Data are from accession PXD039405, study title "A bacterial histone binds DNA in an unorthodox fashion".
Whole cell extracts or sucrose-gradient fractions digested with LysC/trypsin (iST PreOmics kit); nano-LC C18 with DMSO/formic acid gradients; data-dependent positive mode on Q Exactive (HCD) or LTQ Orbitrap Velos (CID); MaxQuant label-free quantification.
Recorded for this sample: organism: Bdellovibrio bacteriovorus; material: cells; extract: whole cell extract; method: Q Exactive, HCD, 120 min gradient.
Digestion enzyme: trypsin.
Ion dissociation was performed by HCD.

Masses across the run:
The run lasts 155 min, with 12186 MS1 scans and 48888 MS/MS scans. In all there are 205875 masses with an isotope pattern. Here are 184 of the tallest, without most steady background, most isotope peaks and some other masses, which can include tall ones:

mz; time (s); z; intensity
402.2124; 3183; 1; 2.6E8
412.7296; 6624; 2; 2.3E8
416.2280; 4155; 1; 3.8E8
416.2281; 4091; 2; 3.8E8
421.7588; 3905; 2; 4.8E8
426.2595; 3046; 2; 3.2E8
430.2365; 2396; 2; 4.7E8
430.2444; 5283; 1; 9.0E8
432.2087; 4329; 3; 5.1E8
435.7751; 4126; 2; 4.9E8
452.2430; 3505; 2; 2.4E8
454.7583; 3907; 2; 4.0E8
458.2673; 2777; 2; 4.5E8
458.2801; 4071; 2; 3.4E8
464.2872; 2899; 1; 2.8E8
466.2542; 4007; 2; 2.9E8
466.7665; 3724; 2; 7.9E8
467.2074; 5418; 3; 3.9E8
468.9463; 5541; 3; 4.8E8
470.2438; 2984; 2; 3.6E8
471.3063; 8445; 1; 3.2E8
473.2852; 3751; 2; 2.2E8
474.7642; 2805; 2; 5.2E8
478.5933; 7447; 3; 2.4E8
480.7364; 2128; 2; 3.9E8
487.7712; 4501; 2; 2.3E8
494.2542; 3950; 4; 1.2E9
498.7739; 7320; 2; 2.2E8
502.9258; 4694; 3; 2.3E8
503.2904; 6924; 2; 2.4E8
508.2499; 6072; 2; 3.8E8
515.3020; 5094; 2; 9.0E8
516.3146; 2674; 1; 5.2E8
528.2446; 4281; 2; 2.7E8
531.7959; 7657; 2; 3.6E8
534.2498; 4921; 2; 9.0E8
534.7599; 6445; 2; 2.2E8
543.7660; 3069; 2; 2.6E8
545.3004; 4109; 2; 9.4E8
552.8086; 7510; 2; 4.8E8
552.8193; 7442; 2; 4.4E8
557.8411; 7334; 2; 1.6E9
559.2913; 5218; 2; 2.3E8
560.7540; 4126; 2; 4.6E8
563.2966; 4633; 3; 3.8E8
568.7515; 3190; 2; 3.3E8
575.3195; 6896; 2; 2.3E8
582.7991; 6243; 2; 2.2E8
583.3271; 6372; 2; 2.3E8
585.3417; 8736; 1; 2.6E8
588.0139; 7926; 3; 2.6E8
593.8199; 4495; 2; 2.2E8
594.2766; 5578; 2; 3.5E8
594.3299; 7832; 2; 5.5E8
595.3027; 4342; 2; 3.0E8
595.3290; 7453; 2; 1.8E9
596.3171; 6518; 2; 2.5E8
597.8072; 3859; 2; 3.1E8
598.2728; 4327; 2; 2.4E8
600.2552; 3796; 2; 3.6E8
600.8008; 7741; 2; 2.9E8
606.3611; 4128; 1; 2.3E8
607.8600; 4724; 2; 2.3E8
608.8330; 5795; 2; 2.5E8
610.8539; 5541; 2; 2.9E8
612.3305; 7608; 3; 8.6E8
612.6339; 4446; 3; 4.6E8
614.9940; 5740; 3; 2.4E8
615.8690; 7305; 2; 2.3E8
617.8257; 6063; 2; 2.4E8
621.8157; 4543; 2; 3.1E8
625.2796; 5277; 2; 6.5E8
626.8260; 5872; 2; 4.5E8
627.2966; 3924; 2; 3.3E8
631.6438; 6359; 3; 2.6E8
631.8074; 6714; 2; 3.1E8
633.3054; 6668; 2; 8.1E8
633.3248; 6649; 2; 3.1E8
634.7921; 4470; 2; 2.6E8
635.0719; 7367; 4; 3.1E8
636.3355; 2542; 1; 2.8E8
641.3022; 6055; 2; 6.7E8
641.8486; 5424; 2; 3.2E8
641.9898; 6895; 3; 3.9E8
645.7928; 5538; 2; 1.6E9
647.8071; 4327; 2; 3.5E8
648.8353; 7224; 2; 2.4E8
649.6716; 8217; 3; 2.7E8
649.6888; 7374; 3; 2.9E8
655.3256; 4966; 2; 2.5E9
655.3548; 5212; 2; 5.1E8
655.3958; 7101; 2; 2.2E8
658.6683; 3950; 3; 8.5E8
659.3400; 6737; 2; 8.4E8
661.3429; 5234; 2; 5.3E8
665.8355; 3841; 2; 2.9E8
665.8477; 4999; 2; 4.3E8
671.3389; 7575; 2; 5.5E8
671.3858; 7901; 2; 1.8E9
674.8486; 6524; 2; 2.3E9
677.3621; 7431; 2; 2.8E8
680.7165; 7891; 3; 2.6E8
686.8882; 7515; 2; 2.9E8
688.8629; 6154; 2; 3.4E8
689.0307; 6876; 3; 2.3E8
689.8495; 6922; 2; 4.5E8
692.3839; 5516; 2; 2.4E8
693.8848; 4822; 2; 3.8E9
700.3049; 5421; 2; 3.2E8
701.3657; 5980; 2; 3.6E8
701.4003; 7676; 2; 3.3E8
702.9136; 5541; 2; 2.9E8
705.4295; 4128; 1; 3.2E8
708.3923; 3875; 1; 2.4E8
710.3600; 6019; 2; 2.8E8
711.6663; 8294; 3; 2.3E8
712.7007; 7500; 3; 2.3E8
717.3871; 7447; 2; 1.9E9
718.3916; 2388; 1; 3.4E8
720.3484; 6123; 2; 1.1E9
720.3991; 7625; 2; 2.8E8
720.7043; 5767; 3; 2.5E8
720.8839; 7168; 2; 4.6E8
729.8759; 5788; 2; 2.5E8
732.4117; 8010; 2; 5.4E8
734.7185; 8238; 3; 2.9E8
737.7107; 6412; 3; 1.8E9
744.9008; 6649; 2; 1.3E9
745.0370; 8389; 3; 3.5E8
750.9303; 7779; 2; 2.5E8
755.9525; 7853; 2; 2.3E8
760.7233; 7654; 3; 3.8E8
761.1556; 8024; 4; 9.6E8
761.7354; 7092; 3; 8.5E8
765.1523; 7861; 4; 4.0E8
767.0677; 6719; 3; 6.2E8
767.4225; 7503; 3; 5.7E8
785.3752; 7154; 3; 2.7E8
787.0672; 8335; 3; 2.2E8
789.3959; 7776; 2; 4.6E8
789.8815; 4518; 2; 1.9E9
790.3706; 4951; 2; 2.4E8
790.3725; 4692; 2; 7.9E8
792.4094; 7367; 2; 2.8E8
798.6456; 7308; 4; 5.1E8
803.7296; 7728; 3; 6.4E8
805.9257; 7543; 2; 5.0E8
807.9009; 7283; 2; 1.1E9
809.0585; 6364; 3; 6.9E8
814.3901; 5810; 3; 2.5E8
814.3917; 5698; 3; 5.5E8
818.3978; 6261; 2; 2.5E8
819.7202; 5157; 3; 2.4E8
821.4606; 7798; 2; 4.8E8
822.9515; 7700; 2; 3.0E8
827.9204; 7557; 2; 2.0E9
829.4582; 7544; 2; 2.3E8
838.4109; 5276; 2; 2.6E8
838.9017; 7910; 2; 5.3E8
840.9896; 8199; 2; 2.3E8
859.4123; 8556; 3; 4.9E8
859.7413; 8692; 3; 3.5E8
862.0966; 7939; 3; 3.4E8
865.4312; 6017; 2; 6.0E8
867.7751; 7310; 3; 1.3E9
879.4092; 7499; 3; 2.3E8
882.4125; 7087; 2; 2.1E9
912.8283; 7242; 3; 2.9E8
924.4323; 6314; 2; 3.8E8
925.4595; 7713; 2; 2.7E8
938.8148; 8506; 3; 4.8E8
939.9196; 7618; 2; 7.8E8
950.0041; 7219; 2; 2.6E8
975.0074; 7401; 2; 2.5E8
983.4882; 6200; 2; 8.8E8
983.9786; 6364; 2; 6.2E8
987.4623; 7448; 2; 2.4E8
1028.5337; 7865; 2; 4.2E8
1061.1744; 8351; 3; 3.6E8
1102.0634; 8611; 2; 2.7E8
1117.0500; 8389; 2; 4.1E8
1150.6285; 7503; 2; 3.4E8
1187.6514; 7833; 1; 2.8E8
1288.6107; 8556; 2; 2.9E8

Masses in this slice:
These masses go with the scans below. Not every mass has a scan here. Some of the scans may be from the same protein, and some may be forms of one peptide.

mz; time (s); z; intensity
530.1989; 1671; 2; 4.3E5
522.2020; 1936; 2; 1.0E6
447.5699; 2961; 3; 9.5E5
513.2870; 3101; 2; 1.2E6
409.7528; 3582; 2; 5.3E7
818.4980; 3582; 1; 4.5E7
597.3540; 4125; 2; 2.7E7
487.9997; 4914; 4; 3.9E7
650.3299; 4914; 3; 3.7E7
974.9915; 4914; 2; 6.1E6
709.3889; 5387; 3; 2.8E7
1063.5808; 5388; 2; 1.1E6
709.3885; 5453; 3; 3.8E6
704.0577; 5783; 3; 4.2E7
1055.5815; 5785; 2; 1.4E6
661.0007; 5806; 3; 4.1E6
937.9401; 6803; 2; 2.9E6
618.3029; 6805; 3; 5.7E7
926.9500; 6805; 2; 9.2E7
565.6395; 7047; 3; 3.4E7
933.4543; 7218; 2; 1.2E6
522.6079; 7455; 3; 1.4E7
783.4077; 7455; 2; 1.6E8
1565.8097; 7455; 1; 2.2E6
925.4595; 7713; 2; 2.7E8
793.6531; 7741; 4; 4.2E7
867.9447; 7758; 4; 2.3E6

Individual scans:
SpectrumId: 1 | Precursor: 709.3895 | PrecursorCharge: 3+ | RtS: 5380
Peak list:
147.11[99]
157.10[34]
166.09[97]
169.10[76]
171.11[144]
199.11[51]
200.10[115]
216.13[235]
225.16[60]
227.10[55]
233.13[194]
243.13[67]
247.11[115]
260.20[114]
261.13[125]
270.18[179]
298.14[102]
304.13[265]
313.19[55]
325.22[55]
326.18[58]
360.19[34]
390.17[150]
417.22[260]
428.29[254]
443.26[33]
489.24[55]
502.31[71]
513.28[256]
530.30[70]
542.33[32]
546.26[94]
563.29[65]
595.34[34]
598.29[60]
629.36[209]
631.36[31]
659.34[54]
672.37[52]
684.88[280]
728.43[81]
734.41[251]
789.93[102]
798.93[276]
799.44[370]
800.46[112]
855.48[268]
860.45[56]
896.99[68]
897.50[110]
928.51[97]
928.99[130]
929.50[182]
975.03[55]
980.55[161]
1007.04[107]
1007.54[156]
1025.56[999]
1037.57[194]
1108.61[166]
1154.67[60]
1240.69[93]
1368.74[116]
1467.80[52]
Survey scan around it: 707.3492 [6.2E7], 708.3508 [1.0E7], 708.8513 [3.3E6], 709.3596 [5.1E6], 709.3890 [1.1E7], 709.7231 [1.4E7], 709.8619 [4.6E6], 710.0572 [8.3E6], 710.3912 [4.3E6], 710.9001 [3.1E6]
Peak annotations: 147.11: y1 +K | 260.20: y2 +L | 428.29: y4 +PA | 542.33: y5 +N | 629.36: y6 +S | 728.43: y7 +V | 928.51: y9 +EA | 1025.56: y10 +P | 513.28: y10(2+) | 1240.69: y12 +SK | 1368.74: y14 +GA | 684.88: y14(2+) | 734.41: y15(2+) +V | 798.93: y16(2+) +E | 855.48: y17(2+) +I | 928.99: y18(2+) +M[Oxidation] | 1007.04: y20(2+) +GV | 171.11: b2 +IG | 270.18: b3 +V | 417.22: b4 +M[Oxidation] | 530.30: b5 +I | 659.34: b6 +E | 789.93: y16-H2O(2+) | 896.99: y18-CH4SO(2+) | 975.03: y20-CH4SO(2+) | 595.34: b6-CH4SO | 502.31: a5 | 157.10: internal-GV | 169.10: internal-PA | 199.11: internal-PE-CO | 216.13: internal-SK | 227.10: internal-PE | 233.13: internal-M[Oxidation]I-CO | 243.13: internal-IE | 247.11: internal-VM[Oxidation] | 261.13: internal-M[Oxidation]I | 298.14: internal-PEA | 304.13: internal-GVM[Oxidation] | 313.19: internal-SKP | 360.19: internal-VM[Oxidation]I | 390.17: internal-M[Oxidation]IE | 489.24: internal-VM[Oxidation]IE | 897.50: y18-CH4SO(2+) isotope | 929.50: y18(2+) isotope | 1007.54: y20(2+) isotope
Peptide call: IGVM[Oxidation]IEVGASKPEAVSNPALK [almost certain]
From: Elongation factor Ts (tsf, P61331)

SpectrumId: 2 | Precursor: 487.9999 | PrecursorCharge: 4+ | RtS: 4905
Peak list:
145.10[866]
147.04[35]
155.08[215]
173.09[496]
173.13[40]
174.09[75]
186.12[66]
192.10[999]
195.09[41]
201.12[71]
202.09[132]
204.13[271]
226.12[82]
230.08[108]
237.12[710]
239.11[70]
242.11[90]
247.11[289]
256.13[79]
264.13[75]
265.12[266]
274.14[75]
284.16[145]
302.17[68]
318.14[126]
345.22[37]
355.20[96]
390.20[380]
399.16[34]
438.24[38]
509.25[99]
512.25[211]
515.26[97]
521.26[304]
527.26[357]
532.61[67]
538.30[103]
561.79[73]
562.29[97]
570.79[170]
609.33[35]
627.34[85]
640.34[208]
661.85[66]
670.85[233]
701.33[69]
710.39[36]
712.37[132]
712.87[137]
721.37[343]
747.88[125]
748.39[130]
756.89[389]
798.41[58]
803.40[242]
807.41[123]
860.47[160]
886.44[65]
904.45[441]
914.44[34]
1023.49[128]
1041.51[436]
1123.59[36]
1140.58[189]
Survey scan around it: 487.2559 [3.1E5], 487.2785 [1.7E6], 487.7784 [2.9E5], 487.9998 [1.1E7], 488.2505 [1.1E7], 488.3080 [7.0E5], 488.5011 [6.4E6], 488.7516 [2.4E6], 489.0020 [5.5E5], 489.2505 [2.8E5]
Peak annotations: 204.13: y2 +GK | 390.20: y4 +GE | 527.26: y5 +H | 264.13: y5(2+) | 640.34: y6 +L | 803.40: y7 +Y | 904.45: y8 +T | 1041.51: y9 +H | 521.26: y9(2+) | 1140.58: y10 +V | 570.79: y10(2+) | 627.34: y11(2+) +L | 670.85: y12(2+) +S | 721.37: y13(2+) +T | 756.89: y14(2+) +A | 807.41: y15(2+) +T | 562.29: y16(3+) +A | 265.12: b2 +YT | 186.12: y2-H2O | 886.44: y8-H2O | 512.25: y9-H2O(2+) | 561.79: y10-H2O(2+) | 661.85: y12-H2O(2+) | 712.37: y13-H2O(2+) | 712.87: y13-NH3(2+) | 747.88: y14-H2O(2+) | 798.41: y15-H2O(2+) | 247.11: b2-H2O | 318.14: b3-H2O | 237.12: a2 | 145.10: internal-TA-CO | 155.08: internal-TA-H2O | 173.09: internal-TA | 173.13: internal-SL-CO | 195.09: internal-HG | 201.12: internal-SL | 239.11: internal-HT | 256.13: internal-TAT-H2O | 274.14: internal-TAT | 284.16: internal-TSL-H2O | 302.17: internal-TSL | 515.26: internal-HTYL
Peptide call: YTATATSLVHTYLHGEGK [almost certain]
From: Elongation factor Ts (tsf, P61331)

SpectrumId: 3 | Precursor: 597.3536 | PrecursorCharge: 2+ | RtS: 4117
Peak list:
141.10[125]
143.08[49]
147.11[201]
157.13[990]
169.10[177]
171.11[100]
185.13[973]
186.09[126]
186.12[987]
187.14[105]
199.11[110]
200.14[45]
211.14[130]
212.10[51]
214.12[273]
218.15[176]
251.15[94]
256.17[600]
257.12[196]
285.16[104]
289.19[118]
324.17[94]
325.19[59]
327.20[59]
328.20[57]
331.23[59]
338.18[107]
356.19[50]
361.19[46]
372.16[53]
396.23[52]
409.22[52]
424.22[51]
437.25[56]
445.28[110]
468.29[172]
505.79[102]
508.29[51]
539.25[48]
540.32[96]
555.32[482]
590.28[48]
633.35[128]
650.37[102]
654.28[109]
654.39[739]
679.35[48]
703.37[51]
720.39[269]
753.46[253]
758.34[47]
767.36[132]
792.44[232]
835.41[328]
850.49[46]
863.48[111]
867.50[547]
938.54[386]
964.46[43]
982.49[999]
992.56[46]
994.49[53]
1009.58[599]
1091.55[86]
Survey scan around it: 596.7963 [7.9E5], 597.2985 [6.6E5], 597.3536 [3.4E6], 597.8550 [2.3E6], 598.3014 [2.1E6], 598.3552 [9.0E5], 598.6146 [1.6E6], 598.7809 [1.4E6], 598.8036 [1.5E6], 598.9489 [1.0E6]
Peak annotations: 147.11: y1 +K | 218.15: y2 +A | 331.23: y3 +L | 468.29: y4 +H | 555.32: y5 +S | 654.39: y6 +V | 753.46: y7 +V | 867.50: y8 +N | 938.54: y9 +A | 1009.58: y10 +A | 185.13: b2 +AL | 256.17: b3 +A | 327.20: b4 +A | 540.32: b6 +NV | 863.48: b9 +VSH | 200.14: y2-H2O | 850.49: y8-NH3 | 992.56: y10-NH3 | 424.22: b5-NH3 | 157.13: a2 | 143.08: internal-AA | 186.09: internal-AN | 186.12: internal-NV-CO | 214.12: internal-NV | 251.15: internal-HL | 257.12: internal-AAN | 285.16: internal-ANV | 324.17: internal-VSH | 338.18: internal-SHL | 356.19: internal-AANV | 409.22: internal-SHLA | 437.25: internal-VSHL
Peptide call: ALAANVVSHLAK [almost certain]
From: Elongation factor Ts (tsf, P61331)

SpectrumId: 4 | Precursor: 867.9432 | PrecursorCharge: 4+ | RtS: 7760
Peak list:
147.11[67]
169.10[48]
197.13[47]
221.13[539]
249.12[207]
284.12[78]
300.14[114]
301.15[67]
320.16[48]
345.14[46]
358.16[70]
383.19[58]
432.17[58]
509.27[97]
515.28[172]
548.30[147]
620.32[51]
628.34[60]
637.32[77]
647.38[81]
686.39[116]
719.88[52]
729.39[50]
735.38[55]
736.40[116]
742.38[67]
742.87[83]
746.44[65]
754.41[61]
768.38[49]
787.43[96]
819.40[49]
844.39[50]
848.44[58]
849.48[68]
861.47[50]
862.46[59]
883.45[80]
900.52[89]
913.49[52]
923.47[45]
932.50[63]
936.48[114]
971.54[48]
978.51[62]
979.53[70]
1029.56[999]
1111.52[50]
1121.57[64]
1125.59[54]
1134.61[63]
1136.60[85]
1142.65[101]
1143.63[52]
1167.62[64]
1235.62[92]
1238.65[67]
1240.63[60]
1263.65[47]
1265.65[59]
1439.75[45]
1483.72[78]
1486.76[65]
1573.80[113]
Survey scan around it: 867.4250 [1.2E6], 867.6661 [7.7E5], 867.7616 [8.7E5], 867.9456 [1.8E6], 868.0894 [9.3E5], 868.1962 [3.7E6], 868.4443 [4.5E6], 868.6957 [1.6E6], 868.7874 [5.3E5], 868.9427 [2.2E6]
Peak annotations: 147.11: y1 +K | 548.30: y4 +SK[Carbamidomethyl]E | 647.38: y5 +V | 746.44: y6 +V | 861.47: y7 +D | 932.50: y8 +A | 1029.56: y9 +P | 515.28: y9(2+) | 1142.65: y10 +I | 1486.76: y13 +SEQ | 1573.80: y14 +S | 936.48: y26(3+) | 249.12: b2 +TF | 320.16: b3 +A | 1167.62: b11 | 1238.65: b12 +A | 1483.72: b14 +MN | 742.38: b14(2+) | 735.38: y13-NH3(2+) | 221.13: a2 | 169.10: internal-PA | 284.12: internal-PAD | 300.14: internal-PMA | 345.14: internal-SEQ | 383.19: internal-PADV | 432.17: internal-SSEQ | 742.87: b14(2+) isotope
Peptide call: TFAQDVALHIAAMNPMAISSEQIPADVVSK[Carbamidomethyl]EK [more likely than not]
From: Elongation factor Ts (tsf, P61331), if the peptide is right

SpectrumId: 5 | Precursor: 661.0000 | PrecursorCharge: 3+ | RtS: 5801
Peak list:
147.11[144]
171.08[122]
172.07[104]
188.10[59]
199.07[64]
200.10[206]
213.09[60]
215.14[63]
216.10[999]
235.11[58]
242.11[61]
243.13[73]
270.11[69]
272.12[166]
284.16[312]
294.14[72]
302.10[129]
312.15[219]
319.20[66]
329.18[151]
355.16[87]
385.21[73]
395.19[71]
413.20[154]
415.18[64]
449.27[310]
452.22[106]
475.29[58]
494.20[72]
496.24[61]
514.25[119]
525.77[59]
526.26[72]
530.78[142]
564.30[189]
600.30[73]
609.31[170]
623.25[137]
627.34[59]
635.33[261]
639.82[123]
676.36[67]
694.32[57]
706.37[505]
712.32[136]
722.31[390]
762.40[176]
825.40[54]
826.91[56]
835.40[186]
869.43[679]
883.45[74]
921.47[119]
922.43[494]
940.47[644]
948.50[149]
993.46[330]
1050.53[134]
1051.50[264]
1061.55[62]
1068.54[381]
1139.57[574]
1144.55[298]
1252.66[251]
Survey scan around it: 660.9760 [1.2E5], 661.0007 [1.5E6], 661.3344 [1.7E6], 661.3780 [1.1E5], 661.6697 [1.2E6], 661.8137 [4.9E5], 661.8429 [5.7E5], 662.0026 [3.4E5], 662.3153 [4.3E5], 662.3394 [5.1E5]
Peak annotations: 147.11: y1 +K | 449.27: y4 +SSK | 564.30: y5 +D | 635.33: y6 +A | 706.37: y7 +A | 869.43: y8 +Y | 940.47: y9 +A | 1068.54: y10 +Q | 1139.57: y11 +A | 1252.66: y12 +L | 676.36: y13(2+) +V | 762.40: y15(2+) +GD | 826.91: y16(2+) +E | 883.45: y17(2+) +L | 216.10: b2 +TN | 329.18: b3 +L | 1050.53: y10-H2O | 1051.50: y10-NH3 | 525.77: y10-H2O(2+) | 526.26: y10-NH3(2+) | 199.07: b2-NH3 | 312.15: b3-NH3 | 712.32: b7-NH3 | 825.40: b8-NH3 | 188.10: a2 | 200.10: internal-AQ | 215.14: internal-LE-CO | 235.11: internal-AY | 243.13: internal-LE | 272.12: internal-GDV | 302.10: internal-EGD | 385.21: internal-GDVL | 415.18: internal-LEGD
Peptide call: TNLEGDVLAQAYAADSSKK [almost certain]
From: Elongation factor Ts (tsf, P61331)

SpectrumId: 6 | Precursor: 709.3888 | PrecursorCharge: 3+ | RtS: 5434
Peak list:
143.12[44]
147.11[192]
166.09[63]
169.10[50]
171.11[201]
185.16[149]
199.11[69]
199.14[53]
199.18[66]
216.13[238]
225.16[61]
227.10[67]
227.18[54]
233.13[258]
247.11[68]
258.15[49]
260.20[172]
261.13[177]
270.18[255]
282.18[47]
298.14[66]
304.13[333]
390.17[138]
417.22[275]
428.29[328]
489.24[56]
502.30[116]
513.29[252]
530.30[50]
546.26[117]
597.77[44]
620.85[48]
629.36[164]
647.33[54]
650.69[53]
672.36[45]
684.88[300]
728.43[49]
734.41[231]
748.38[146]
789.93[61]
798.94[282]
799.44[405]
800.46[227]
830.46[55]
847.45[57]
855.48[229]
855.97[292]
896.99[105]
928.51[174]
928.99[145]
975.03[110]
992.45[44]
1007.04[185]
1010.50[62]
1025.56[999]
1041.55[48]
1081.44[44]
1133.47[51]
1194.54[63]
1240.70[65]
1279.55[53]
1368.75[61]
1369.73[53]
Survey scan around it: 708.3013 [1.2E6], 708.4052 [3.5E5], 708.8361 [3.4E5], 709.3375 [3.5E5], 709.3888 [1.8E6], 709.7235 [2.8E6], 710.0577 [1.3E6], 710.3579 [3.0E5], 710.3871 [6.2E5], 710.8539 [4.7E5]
The same precursor as scan 1. Shared peaks include that scan's y12, y14, y14(2+), y15(2+), y16(2+), y17(2+), y18(2+) and y20(2+).
Peak annotations: 147.11: y1 +K | 260.20: y2 +L | 428.29: y4 +PA | 629.36: y6 +SN | 728.43: y7 +V | 928.51: y9 +EA | 1025.56: y10 +P | 513.29: y10(2+) | 1240.70: y12 +SK | 620.85: y12(2+) | 1368.75: y14 +GA | 684.88: y14(2+) | 734.41: y15(2+) +V | 798.94: y16(2+) +E | 855.48: y17(2+) +I | 928.99: y18(2+) +M[Oxidation] | 1007.04: y20(2+) +GV | 171.11: b2 +IG | 270.18: b3 +V | 417.22: b4 +M[Oxidation] | 530.30: b5 +I | 789.93: y16-H2O(2+) | 896.99: y18-CH4SO(2+) | 975.03: y20-CH4SO(2+) | 143.12: a2 | 502.30: a5 | 169.10: internal-PA | 199.11: internal-PE-CO | 216.13: internal-SK | 227.10: internal-PE | 233.13: internal-M[Oxidation]I-CO | 247.11: internal-VM[Oxidation] | 258.15: internal-AVS | 261.13: internal-M[Oxidation]I | 282.18: internal-PAL | 298.14: internal-PEA | 304.13: internal-GVM[Oxidation] | 390.17: internal-M[Oxidation]IE | 489.24: internal-VM[Oxidation]IE | 799.44: y16(2+) isotope
Peptide call: IGVM[Oxidation]IEVGASKPEAVSNPALK [almost certain]
From: Elongation factor Ts (tsf, P61331)

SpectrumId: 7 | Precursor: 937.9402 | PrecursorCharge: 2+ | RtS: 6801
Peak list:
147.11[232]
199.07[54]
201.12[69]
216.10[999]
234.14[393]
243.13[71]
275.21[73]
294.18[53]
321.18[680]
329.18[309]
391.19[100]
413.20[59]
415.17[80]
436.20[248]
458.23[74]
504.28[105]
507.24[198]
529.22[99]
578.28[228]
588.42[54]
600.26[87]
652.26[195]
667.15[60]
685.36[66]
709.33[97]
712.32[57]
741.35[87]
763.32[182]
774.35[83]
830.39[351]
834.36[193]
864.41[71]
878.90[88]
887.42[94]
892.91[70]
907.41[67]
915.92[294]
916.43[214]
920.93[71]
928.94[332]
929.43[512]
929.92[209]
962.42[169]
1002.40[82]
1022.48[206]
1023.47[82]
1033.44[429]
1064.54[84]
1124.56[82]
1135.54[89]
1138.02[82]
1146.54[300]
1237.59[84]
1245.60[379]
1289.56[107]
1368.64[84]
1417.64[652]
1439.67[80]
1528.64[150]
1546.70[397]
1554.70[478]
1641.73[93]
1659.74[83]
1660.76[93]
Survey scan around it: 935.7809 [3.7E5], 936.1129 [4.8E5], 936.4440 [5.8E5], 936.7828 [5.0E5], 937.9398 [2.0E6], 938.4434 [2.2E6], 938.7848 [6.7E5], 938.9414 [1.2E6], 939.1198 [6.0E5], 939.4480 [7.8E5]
Peak annotations: none
Peptide call: no peptide assigned

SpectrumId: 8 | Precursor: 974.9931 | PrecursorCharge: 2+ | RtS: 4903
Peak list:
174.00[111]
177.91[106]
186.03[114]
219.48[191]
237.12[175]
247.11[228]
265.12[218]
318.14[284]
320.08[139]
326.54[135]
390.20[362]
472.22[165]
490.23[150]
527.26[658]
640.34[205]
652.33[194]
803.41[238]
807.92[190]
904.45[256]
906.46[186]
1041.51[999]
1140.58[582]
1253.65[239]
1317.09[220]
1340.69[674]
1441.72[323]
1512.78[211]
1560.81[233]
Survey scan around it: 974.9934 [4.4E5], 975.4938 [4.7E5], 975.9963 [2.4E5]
The same neutral mass as scan 2, in a different charge state and at about the same time. Recurring here: that scan's b2, y4, y5, y6, y7, y8, y9 and y10.
Peak annotations: 390.20: y4 | 527.26: y5 +H | 640.34: y6 +L | 803.41: y7 +Y | 904.45: y8 +T | 1041.51: y9 +H | 1140.58: y10 +V | 1253.65: y11 +L | 1340.69: y12 +S | 1441.72: y13 +T | 1512.78: y14 +A | 265.12: b2 +YT | 247.11: b2-H2O | 318.14: b3-H2O | 490.23: b5-H2O | 237.12: a2
Peptide call: YTATATSLVHTYLHGEGK [almost certain]
From: Elongation factor Ts (tsf, P61331)

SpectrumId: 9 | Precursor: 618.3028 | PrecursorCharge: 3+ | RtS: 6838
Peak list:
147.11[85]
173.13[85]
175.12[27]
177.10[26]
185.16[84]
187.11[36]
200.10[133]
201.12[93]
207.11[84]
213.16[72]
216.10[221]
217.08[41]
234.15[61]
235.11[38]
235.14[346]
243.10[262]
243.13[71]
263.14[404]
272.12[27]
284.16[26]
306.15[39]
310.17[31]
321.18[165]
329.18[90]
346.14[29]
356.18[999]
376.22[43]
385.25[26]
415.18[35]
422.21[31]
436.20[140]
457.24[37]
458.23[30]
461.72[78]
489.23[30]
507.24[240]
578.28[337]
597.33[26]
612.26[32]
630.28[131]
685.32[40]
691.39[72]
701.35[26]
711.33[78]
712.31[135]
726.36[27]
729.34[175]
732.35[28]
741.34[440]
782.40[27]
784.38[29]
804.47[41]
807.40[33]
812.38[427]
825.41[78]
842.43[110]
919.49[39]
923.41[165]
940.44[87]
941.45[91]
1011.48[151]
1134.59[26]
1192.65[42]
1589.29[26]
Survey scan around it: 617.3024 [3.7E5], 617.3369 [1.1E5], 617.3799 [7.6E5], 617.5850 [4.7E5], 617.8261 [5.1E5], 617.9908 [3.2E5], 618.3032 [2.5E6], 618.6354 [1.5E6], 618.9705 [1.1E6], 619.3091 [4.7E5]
Compared with scan 5, the neutral mass is about 128.09 Da lighter. Recurring here: that scan's b2, b3 and y1. Shifted by that mass: scan 5's y4 to 321.18 (y3 here), y5 to 436.20 (y4 here), y6 to 507.24 (y5 here), y7 to 578.28 (y6 here), y8 to 741.34 (y7 here).
Peak annotations: 147.11: y1 +K | 234.15: y2 +S | 321.18: y3 +S | 436.20: y4 +D | 507.24: y5 +A | 578.28: y6 +A | 741.34: y7 +Y | 812.38: y8 +A | 940.44: y9 +Q | 1011.48: y10 +A | 216.10: b2 +TN | 329.18: b3 +L | 458.23: b4 +E | 630.28: b6 +GD | 729.34: b7 +V | 842.43: b8 +L | 489.23: y5-H2O | 923.41: y9-NH3 | 461.72: y9-H2O(2+) | 612.26: b6-H2O | 711.33: b7-H2O | 712.31: b7-NH3 | 825.41: b8-NH3 | 701.35: a7 | 185.16: internal-VL-CO | 200.10: internal-AQ | 207.11: internal-AY-CO | 213.16: internal-VL | 235.11: internal-AY | 243.13: internal-LE | 272.12: internal-GDV | 306.15: internal-AYA | 415.18: internal-LEGD | 941.45: y9 isotope
Peptide call: TNLEGDVLAQAYAADSSK [almost certain]
From: Elongation factor Ts (tsf, P61331)

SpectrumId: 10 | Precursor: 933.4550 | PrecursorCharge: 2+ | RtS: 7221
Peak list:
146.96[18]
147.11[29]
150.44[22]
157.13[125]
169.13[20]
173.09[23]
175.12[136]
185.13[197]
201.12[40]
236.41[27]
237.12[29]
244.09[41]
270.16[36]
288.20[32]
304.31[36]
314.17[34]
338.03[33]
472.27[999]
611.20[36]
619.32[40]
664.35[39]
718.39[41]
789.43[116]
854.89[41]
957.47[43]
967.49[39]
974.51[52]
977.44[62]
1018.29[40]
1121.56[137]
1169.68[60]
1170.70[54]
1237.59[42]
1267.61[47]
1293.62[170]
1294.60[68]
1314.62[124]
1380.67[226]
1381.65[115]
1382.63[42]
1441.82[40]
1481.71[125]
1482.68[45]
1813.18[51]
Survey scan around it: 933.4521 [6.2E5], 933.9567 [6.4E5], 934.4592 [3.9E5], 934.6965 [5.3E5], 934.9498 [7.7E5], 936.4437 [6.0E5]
Peak annotations: 175.12: y1 +R | 288.20: y2 +L | 619.32: y4 +EW[Oxidation] | 718.39: y5 +V | 789.43: y6 +A | 974.51: y8 +NA | 1121.56: y9 +F | 1293.62: y11 +GD | 1380.67: y12 +S | 1481.71: y13 +T | 185.13: b2 +AL | 314.17: b3 +E | 472.27: y3-H2O | 957.47: y8-NH3 | 157.13: a2
Peptide call: ALEATSGDFNAAVEW[Oxidation]LR [more likely than not]
From: Elongation factor Ts (tsf, P61331), if the peptide is right

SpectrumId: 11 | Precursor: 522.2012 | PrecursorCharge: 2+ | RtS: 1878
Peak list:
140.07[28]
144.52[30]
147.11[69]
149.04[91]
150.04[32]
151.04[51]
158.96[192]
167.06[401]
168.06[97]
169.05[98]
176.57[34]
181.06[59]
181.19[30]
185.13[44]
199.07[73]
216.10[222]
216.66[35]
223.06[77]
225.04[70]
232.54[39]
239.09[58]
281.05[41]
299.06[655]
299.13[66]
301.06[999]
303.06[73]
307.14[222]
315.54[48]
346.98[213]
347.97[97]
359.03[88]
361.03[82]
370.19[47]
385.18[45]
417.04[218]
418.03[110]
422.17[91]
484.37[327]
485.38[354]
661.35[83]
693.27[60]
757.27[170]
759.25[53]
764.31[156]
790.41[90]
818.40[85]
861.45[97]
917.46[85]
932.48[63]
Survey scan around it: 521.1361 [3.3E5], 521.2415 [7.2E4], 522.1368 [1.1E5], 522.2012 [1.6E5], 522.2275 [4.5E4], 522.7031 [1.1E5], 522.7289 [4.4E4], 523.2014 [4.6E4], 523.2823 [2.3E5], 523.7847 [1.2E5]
Peak annotations: 147.11: y1 +K | 307.14: y2 +C[Carbamidomethyl] | 422.17: y3 +D | 757.27: y6 +GMM[Oxidation] | 216.10: b2 +TN | 693.27: y6-CH4SO | 764.31: y7-CH4SO | 199.07: b2-NH3
Peptide call: TNAGMM[Oxidation]DC[Carbamidomethyl]K [about even]; else TNAGM[Oxidation]MDC[Carbamidomethyl]K [about even]
From: Elongation factor Ts (tsf, P61331)

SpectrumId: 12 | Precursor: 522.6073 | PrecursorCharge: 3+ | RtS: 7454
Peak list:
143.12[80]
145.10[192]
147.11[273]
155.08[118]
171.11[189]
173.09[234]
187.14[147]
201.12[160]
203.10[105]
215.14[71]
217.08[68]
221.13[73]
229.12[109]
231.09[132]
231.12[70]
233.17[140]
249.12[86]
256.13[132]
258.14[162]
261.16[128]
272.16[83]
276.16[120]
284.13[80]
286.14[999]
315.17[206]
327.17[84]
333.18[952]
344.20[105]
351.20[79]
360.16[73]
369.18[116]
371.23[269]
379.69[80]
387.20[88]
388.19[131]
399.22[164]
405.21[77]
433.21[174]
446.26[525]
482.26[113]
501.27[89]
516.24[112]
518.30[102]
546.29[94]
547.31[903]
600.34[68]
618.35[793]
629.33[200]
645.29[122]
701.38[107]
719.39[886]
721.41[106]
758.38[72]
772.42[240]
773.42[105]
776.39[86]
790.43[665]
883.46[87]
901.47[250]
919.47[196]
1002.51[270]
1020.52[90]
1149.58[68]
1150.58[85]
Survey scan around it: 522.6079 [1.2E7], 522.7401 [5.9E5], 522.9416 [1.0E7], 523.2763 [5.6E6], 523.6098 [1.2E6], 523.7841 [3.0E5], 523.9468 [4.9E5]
Peak annotations: 147.11: y1 +K | 276.16: y2 +E | 333.18: y3 +G | 446.26: y4 +I | 547.31: y5 +T | 618.35: y6 +A | 719.39: y7 +T | 790.43: y8 +A | 919.47: y9 +E | 1020.52: y10 +T | 171.11: b2 +LG | 286.14: b3 +D | 399.22: b4 +L | 546.29: b5 +F | 776.39: b7 +TE | 315.17: y3-H2O | 600.34: y6-H2O | 701.38: y7-H2O | 351.20: y7-H2O(2+) | 772.42: y8-H2O | 387.20: y8-NH3(2+) | 901.47: y9-H2O | 1002.51: y10-H2O | 1149.58: y11-H2O | 629.33: b6-H2O | 758.38: b7-H2O | 143.12: a2 | 258.14: a3 | 371.23: a4 | 518.30: a5 | 145.10: internal-AT-CO | 155.08: internal-AT-H2O | 173.09: internal-AT | 187.14: internal-TI-CO | 201.12: internal-DL-CO | 215.14: internal-TI | 221.13: internal-FT-CO | 229.12: internal-DL | 231.12: internal-FT-H2O | 233.17: internal-LF-CO | 249.12: internal-FT | 261.16: internal-LF | 272.16: internal-TIG | 433.21: internal-GDLF | 1150.58: y11-H2O isotope
Peptide call: LGDLFTEATATIGEK [almost certain]
From: Elongation factor Ts (tsf, P61331)

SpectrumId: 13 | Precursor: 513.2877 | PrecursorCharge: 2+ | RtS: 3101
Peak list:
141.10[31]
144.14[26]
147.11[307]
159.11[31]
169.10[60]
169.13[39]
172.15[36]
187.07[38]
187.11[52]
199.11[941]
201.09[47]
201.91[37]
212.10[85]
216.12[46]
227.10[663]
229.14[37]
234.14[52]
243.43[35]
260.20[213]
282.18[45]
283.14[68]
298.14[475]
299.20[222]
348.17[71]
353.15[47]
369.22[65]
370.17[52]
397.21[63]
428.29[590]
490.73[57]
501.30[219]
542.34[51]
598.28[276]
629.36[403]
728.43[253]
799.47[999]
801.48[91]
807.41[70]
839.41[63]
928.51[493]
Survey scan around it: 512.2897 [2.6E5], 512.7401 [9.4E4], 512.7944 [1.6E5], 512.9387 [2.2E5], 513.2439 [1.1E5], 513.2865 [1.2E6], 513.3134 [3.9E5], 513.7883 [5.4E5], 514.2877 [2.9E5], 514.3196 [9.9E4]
Against scan 6, this peptide measures about 1100.58 Da lighter. Shared peaks include scan 6's y1, y2, y4, y6, y7 and y9.
Peak annotations: 147.11: y1 +K | 260.20: y2 +L | 428.29: y4 +PA | 629.36: y6 +SN | 728.43: y7 +V | 799.47: y8 +A | 928.51: y9 +E | 227.10: b2 +PE | 298.14: b3 +A | 397.21: b4 +V | 598.28: b6 +SN | 199.11: a2 | 141.10: internal-PA-CO | 159.11: internal-VS-CO | 169.10: internal-PA | 187.11: internal-VS | 201.09: internal-EA | 212.10: internal-NP | 282.18: internal-PAL | 283.14: internal-NPA | 370.17: internal-SNPA
Peptide call: PEAVSNPALK [highly likely]
From: Elongation factor Ts (tsf, P61331)

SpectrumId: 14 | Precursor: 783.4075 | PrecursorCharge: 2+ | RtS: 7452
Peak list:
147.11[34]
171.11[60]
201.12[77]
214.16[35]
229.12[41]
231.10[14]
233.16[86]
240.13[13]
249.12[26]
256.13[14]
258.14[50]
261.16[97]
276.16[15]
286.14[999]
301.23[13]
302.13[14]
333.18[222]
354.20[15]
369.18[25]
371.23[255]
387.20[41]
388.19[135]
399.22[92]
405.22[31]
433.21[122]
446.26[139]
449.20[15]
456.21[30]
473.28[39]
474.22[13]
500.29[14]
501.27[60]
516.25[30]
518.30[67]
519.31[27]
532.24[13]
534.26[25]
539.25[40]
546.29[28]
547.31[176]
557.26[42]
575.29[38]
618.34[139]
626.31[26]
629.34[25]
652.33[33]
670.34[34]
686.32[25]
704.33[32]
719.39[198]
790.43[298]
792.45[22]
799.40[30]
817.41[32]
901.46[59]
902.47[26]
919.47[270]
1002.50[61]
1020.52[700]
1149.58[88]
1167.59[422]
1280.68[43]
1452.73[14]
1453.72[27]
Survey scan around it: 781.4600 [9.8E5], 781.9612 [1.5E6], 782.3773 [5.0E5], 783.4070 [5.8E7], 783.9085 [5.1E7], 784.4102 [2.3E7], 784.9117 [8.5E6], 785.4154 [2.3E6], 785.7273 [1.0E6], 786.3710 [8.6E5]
Same neutral mass as scan 12, in a different charge state and at about the same time. The peaks in common include scan 12's y3, y4, y5, y6, y7, y8, y9 and y10.
Peak annotations: 147.11: y1 +K | 276.16: y2 +E | 333.18: y3 +G | 446.26: y4 +I | 547.31: y5 +T | 618.34: y6 +A | 719.39: y7 +T | 790.43: y8 +A | 919.47: y9 +E | 1020.52: y10 +T | 1167.59: y11 +F | 1280.68: y12 +L | 1452.73: y14 +GD | 171.11: b2 +LG | 286.14: b3 +D | 399.22: b4 +L | 546.29: b5 +F | 387.20: y8-NH3(2+) | 901.46: y9-H2O | 1149.58: y11-H2O | 575.29: y11-H2O(2+) | 629.34: b6-H2O | 258.14: a3 | 371.23: a4 | 518.30: a5 | 201.12: internal-DL-CO | 229.12: internal-DL | 231.10: internal-TE | 233.16: internal-LF-CO | 249.12: internal-FT | 261.16: internal-LF | 302.13: internal-TEA | 433.21: internal-GDLF | 449.20: internal-FTEA
Peptide call: LGDLFTEATATIGEK [almost certain]
From: Elongation factor Ts (tsf, P61331)

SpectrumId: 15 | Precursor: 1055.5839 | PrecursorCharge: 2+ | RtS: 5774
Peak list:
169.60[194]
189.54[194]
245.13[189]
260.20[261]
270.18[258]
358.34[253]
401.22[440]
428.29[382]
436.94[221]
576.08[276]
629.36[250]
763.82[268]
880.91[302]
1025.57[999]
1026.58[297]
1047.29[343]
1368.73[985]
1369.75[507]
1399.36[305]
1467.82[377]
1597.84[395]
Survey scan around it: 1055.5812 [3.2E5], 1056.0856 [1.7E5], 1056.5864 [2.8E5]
Relative to scan 6, this peptide measures about 15.99 Da lighter. Recurring here: scan 6's b3, y2, y4, y6, y10 and y14. Shifted by that mass: scan 6's b4 to 401.22.
Peak annotations: 260.20: y2 +LK | 428.29: y4 +PA | 629.36: y6 +SN | 1025.57: y10 | 1368.73: y14 | 1467.82: y15 +V | 270.18: b3 +IGV | 401.22: b4 +M | 245.13: internal-MI
Peptide call: IGVMIEVGASKPEAVSNPALK [highly likely]
From: Elongation factor Ts (tsf, P61331)

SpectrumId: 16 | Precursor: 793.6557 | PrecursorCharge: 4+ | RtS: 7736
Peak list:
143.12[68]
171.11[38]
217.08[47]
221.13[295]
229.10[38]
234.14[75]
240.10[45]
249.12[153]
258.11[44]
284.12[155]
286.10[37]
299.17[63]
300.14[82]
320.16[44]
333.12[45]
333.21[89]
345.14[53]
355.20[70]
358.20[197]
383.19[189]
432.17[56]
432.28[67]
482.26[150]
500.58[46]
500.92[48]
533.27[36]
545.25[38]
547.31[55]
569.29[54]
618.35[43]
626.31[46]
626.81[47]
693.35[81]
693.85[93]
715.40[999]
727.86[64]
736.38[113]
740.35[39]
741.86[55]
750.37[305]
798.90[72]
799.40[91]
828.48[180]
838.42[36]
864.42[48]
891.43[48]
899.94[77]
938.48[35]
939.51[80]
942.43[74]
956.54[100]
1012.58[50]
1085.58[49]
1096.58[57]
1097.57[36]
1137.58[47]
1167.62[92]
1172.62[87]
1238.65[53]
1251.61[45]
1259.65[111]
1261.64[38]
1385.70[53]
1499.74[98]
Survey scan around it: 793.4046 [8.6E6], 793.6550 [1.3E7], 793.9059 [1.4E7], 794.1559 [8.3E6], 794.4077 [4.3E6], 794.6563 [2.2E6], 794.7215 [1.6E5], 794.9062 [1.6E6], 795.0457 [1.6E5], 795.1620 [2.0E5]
Peak annotations: 234.14: y2 +SK | 333.21: y3 +V | 432.28: y4 +V | 547.31: y5 +D | 618.35: y6 +A | 715.40: y7 +P | 358.20: y7(2+) | 828.48: y8 +I | 956.54: y9 +Q | 1085.58: y10 +E | 1172.62: y11 +S | 1259.65: y12 +S | 249.12: b2 +TF | 320.16: b3 +A | 1096.58: b10 | 1167.62: b11 +A | 1238.65: b12 +A | 1385.70: b13 +M[Oxidation] | 693.35: b13(2+) | 1499.74: b14 +N | 750.37: b14(2+) | 798.90: b15(2+) +P | 864.42: b16(2+) +M | 899.94: b17(2+) +A | 939.51: y9-NH3 | 741.86: b14-NH3(2+) | 891.43: b17-NH3(2+) | 221.13: a2 | 143.12: internal-VA-CO | 171.11: internal-VA | 217.08: internal-SE | 229.10: internal-PM | 240.10: internal-EQ-H2O | 258.11: internal-EQ | 284.12: internal-PAD | 300.14: internal-PMA | 333.12: internal-AM[Oxidation]N | 345.14: internal-SEQ | 383.19: internal-PADV | 432.17: internal-SSEQ | 482.26: internal-PADVV | 569.29: internal-PADVVS | 693.85: b13(2+) isotope | 799.40: b15(2+) isotope
Peptide call: TFAQDVALHIAAM[Oxidation]NPMAISSEQIPADVVSK via the M+1 peak [almost certain]
From: Elongation factor Ts (tsf, P61331)

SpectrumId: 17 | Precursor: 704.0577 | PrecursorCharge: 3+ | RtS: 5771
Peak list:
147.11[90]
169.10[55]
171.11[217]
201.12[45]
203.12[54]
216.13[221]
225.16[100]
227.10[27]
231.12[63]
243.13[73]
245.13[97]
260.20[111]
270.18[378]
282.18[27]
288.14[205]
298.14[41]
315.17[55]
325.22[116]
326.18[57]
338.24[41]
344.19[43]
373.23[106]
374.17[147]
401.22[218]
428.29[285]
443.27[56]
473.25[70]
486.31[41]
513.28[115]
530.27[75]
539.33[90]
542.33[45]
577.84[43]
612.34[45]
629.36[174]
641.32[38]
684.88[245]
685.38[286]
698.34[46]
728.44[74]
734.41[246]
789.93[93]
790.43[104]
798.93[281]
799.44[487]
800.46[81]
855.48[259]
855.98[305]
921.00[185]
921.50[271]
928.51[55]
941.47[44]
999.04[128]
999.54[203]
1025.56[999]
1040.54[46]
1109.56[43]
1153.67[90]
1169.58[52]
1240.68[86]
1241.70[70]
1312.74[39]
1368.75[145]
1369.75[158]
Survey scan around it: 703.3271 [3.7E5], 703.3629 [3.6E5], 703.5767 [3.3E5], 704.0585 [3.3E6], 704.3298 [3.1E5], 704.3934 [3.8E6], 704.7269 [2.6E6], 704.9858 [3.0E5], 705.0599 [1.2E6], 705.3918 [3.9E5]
Same neutral mass as scan 15, in a different charge state and at about the same time. Recurring here: scan 15's b3, b4, y2, y4, y6, y10 and y14.
Peak annotations: 147.11: y1 +K | 260.20: y2 +L | 428.29: y4 +PA | 542.33: y5 +N | 629.36: y6 +S | 728.44: y7 +V | 928.51: y9 +EA | 1025.56: y10 +P | 513.28: y10(2+) | 1153.67: y11 +K | 1240.68: y12 +S | 1368.75: y14 +GA | 684.88: y14(2+) | 734.41: y15(2+) +V | 798.93: y16(2+) +E | 855.48: y17(2+) +I | 921.00: y18(2+) +M | 999.04: y20(2+) +GV | 171.11: b2 +IG | 270.18: b3 +V | 401.22: b4 +M | 799.44: b8 | 612.34: y6-NH3 | 789.93: y16-H2O(2+) | 373.23: a4 | 169.10: internal-PA | 203.12: internal-VM-CO | 216.13: internal-SK | 227.10: internal-PE | 231.12: internal-VM | 243.13: internal-IE | 245.13: internal-MI | 282.18: internal-PAL | 288.14: internal-GVM | 298.14: internal-PEA | 315.17: internal-VGAS | 344.19: internal-GASK | 374.17: internal-MIE | 473.25: internal-VMIE | 685.38: y14(2+) isotope | 790.43: y16-H2O(2+) isotope | 855.98: y17(2+) isotope | 921.50: y18(2+) isotope | 999.54: y20(2+) isotope | 1369.75: y14 isotope
Peptide call: IGVMIEVGASKPEAVSNPALK [almost certain]
From: Elongation factor Ts (tsf, P61331)

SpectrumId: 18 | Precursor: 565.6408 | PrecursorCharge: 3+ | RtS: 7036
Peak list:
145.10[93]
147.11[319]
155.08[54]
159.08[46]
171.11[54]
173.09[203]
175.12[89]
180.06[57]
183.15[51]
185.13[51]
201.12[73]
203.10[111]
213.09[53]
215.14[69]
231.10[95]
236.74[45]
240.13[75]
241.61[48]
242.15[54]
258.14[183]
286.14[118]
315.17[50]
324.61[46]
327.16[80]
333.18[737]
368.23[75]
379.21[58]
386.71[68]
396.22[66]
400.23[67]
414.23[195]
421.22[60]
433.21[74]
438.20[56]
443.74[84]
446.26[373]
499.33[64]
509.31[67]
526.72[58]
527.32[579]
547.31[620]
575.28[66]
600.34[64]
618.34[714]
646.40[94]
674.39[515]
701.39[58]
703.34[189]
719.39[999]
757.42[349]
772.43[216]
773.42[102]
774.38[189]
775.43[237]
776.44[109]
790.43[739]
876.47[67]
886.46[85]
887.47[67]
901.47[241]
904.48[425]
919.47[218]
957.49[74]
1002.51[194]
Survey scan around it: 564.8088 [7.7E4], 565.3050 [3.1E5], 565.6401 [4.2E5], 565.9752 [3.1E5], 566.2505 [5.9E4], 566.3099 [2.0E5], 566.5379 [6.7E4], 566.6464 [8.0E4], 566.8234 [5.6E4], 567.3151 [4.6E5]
Peak annotations: 147.11: y1 +K | 333.18: y3 +GE | 446.26: y4 +I | 547.31: y5 +T | 618.34: y6 +A | 719.39: y7 +T | 790.43: y8 +A | 919.47: y9 +E | 414.23: b4 | 527.32: b5 +L | 674.39: b6 +F | 775.43: b7 +T | 904.48: b8 +E | 258.14: y2-H2O | 315.17: y3-H2O | 600.34: y6-H2O | 772.43: y8-H2O | 386.71: y8-H2O(2+) | 901.47: y9-H2O | 1002.51: y10-H2O | 396.22: b4-H2O | 509.31: b5-H2O | 757.42: b7-H2O | 379.21: b7-H2O(2+) | 443.74: b8-H2O(2+) | 145.10: internal-AT-CO | 155.08: internal-AT-H2O | 171.11: internal-LG | 173.09: internal-AT | 203.10: internal-TE-CO | 213.09: internal-TE-H2O | 215.14: internal-TI | 231.10: internal-TE | 286.14: internal-LGD | 433.21: internal-GDLF
Peptide call: KLGDLFTEATATIGEK via the M+1 peak [almost certain]
From: Elongation factor Ts (tsf, P61331)

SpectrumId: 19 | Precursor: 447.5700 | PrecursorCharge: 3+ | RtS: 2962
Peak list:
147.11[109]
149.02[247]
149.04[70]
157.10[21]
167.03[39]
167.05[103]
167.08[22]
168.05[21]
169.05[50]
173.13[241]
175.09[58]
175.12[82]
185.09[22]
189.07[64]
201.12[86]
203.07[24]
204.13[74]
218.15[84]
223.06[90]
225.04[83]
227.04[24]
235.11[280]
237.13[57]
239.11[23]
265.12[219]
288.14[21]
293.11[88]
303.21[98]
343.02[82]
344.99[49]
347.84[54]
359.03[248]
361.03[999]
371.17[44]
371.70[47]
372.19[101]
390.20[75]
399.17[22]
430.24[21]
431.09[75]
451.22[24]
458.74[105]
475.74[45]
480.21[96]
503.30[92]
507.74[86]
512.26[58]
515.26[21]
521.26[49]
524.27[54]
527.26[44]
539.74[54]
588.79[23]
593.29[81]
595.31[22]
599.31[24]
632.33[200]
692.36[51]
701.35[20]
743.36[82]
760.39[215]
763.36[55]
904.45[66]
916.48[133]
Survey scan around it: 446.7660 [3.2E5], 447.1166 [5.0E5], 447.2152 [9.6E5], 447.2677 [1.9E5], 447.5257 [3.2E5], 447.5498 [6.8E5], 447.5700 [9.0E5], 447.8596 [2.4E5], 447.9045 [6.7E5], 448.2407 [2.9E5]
Against scan 2, this peptide measures about 608.28 Da lighter. The peaks in common include that scan's y2, y4, y5, y8 and y9(2+).
Peak annotations: 147.11: y1 +K | 204.13: y2 +G | 390.20: y4 +GE | 527.26: y5 +H | 904.45: y8 +TYL | 521.26: y9(2+) +H | 347.84: y9(3+) | 201.12: b2 +SL | 372.19: y4-H2O | 512.26: y9-H2O(2+) | 588.79: b11-H2O(2+) | 173.13: a2
Peptide call: SLVHTYLHGEGK [more likely than not]; else SIVHTYIHGEGK [less likely]
From: Elongation factor Ts (tsf, P61331)

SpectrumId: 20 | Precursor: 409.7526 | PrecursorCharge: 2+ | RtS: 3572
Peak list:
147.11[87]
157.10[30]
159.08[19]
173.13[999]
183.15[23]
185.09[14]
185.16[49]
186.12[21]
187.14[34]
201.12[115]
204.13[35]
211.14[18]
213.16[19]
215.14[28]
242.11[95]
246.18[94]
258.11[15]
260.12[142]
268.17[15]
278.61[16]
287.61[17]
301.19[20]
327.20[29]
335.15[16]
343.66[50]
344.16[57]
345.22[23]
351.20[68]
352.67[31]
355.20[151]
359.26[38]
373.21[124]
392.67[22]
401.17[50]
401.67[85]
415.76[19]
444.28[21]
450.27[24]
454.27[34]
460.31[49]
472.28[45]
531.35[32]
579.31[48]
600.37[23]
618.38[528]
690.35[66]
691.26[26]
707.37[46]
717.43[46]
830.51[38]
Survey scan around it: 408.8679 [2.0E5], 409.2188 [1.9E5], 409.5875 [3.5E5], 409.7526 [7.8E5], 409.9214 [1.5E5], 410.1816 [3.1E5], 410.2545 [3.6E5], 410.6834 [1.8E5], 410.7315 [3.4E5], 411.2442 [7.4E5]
Peak annotations: 147.11: y1 +K | 246.18: y2 +V | 359.26: y3 +L | 460.31: y4 +T | 531.35: y5 +A | 618.38: y6 +S | 201.12: b2 +SI | 600.37: y6-H2O | 173.13: a2 | 159.08: internal-SA | 185.16: internal-LV-CO | 187.14: internal-TL-CO | 213.16: internal-LV | 215.14: internal-TL | 242.11: internal-SAT-H2O | 260.12: internal-SAT | 373.21: internal-ISAT
Peptide call: SISATLVK [almost certain]
From: Elongation factor Ts (tsf, P61331)

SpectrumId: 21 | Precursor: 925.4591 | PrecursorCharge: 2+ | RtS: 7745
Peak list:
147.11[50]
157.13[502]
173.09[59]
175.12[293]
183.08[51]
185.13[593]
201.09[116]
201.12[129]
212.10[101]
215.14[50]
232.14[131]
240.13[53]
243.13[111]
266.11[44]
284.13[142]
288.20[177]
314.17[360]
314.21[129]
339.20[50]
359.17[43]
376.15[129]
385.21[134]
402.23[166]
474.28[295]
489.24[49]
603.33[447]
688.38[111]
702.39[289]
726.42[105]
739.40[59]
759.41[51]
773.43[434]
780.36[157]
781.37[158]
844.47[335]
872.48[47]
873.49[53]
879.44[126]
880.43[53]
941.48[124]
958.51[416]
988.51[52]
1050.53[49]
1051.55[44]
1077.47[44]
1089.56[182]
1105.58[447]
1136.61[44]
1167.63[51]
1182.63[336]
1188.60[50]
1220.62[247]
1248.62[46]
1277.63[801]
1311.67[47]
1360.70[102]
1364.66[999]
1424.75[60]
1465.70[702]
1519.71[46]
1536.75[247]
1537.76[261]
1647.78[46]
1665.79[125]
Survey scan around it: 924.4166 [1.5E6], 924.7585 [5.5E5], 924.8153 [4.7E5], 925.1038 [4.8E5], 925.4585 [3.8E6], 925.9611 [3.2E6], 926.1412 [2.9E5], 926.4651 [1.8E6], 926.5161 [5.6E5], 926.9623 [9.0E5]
Peak annotations: 175.12: y1 +R | 288.20: y2 +L | 474.28: y3 +W | 603.33: y4 +E | 702.39: y5 +V | 773.43: y6 +A | 844.47: y7 +A | 958.51: y8 +N | 1105.58: y9 +F | 1220.62: y10 +D | 1277.63: y11 +G | 1364.66: y12 +S | 1465.70: y13 +T | 1536.75: y14 +A | 1665.79: y15 +E | 185.13: b2 +AL | 314.17: b3 +E | 385.21: b4 +A | 1077.47: b11 | 941.48: y8-NH3 | 1519.71: y14-NH3 | 1647.78: y15-H2O | 157.13: a2 | 173.09: internal-AT | 183.08: internal-EA-H2O | 201.09: internal-EA | 215.14: internal-LE-CO | 243.13: internal-LE | 1537.76: y14 isotope
Peptide call: ALEATSGDFNAAVEWLR [almost certain]
From: Elongation factor Ts (tsf, P61331)

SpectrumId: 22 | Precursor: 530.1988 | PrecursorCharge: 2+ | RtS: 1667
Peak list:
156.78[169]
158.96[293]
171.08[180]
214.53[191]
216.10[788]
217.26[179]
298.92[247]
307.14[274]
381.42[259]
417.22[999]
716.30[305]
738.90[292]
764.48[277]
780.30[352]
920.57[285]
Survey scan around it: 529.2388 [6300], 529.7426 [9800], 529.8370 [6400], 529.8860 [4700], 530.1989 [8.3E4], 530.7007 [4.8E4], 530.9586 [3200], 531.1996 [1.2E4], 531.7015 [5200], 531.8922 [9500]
Peak annotations: 307.14: y2 +C[Carbamidomethyl]K | 216.10: b2 +TN | 780.30: y7-CH4SO
Peptide call: TNAGM[Oxidation]M[Oxidation]DC[Carbamidomethyl]K [highly likely]
From: Elongation factor Ts (tsf, P61331)

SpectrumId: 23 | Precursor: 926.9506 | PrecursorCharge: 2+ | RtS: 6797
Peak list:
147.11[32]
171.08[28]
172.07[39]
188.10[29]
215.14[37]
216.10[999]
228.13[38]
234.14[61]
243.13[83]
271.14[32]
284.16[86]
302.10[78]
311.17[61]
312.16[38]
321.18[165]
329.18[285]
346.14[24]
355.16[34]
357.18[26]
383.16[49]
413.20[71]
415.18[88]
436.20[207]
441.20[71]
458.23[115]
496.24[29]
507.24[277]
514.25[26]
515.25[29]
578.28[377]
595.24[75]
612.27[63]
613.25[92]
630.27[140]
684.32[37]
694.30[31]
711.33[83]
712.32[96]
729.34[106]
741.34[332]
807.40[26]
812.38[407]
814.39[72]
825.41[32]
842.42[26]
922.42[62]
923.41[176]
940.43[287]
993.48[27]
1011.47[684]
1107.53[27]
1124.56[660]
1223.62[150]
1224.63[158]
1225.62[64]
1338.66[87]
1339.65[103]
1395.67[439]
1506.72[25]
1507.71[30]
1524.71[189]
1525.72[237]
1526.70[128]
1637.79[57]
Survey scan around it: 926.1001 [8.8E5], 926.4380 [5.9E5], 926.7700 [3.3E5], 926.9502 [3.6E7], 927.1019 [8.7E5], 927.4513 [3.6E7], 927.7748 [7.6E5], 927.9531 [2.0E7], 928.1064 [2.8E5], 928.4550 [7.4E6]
Same neutral mass as scan 9, at another charge. Shared peaks include scan 9's y3, y4, y5, y6, y7, y8, y9 and y10.
Peak annotations: 147.11: y1 +K | 234.14: y2 +S | 321.18: y3 +S | 436.20: y4 +D | 507.24: y5 +A | 578.28: y6 +A | 741.34: y7 +Y | 812.38: y8 +A | 940.43: y9 +Q | 1011.47: y10 +A | 1124.56: y11 +L | 1223.62: y12 +V | 1338.66: y13 +D | 1395.67: y14 +G | 1524.71: y15 +E | 1637.79: y16 +L | 216.10: b2 +TN | 329.18: b3 +L | 458.23: b4 +E | 515.25: b5 +G | 630.27: b6 +D | 729.34: b7 +V | 842.42: b8 +L | 922.42: y9-H2O | 923.41: y9-NH3 | 1107.53: y11-NH3 | 1506.72: y15-H2O | 311.17: b3-H2O | 312.16: b3-NH3 | 441.20: b4-NH3 | 612.27: b6-H2O | 613.25: b6-NH3 | 711.33: b7-H2O | 825.41: b8-NH3 | 188.10: a2 | 215.14: internal-LE-CO | 228.13: internal-NL | 243.13: internal-LE | 271.14: internal-AQA | 302.10: internal-EGD | 357.18: internal-NLE | 415.18: internal-LEGD | 1224.63: y12 isotope | 1507.71: y15-H2O isotope | 1525.72: y15 isotope
Peptide call: TNLEGDVLAQAYAADSSK [almost certain]
From: Elongation factor Ts (tsf, P61331)

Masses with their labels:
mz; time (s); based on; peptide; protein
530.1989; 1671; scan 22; TNAGM[Oxidation]M[Oxidation]DC[Carbamidomethyl]K; tsf
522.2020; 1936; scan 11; TNAGMM[Oxidation]DC[Carbamidomethyl]K (site uncertain); tsf
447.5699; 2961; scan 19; SLVHTYLHGEGK (I or L uncertain); tsf
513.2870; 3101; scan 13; PEAVSNPALK; tsf
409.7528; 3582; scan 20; SISATLVK; tsf
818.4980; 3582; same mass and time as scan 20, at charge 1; SISATLVK; tsf
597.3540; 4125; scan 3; ALAANVVSHLAK; tsf
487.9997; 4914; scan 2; YTATATSLVHTYLHGEGK; tsf
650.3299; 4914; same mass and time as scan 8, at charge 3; YTATATSLVHTYLHGEGK; tsf
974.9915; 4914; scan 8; YTATATSLVHTYLHGEGK; tsf
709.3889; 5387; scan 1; IGVM[Oxidation]IEVGASKPEAVSNPALK; tsf
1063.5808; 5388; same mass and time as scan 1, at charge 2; IGVM[Oxidation]IEVGASKPEAVSNPALK; tsf
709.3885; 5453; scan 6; IGVM[Oxidation]IEVGASKPEAVSNPALK; tsf
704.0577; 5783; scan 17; IGVMIEVGASKPEAVSNPALK; tsf
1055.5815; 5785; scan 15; IGVMIEVGASKPEAVSNPALK; tsf
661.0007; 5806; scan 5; TNLEGDVLAQAYAADSSKK; tsf
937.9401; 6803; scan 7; unassigned; -
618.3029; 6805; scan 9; TNLEGDVLAQAYAADSSK; tsf
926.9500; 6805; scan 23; TNLEGDVLAQAYAADSSK; tsf
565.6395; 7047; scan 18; KLGDLFTEATATIGEK via the M+1 peak; tsf
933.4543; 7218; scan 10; ALEATSGDFNAAVEW[Oxidation]LR (uncertain); tsf, if the peptide is right
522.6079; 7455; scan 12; LGDLFTEATATIGEK; tsf
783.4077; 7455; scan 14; LGDLFTEATATIGEK; tsf
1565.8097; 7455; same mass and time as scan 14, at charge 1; LGDLFTEATATIGEK; tsf
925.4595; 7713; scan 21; ALEATSGDFNAAVEWLR; tsf
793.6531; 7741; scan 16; TFAQDVALHIAAM[Oxidation]NPMAISSEQIPADVVSK via the M+1 peak; tsf
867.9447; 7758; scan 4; TFAQDVALHIAAMNPMAISSEQIPADVVSK[Carbamidomethyl]EK (uncertain); tsf, if the peptide is right

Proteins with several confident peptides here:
- Scans 1, 2, 3, 5, 6, 8, 9, 11, 12, 13, 14, 15, 16, 17, 18, 19, 20, 21, 22 and 23: 13 peptides of Elongation factor Ts (tsf, P61331). These scans cover residues 2-9, 15-23, 25-41, 90-135 and 144-212 of its 308 residues. Scans 4 and 10 may belong here too.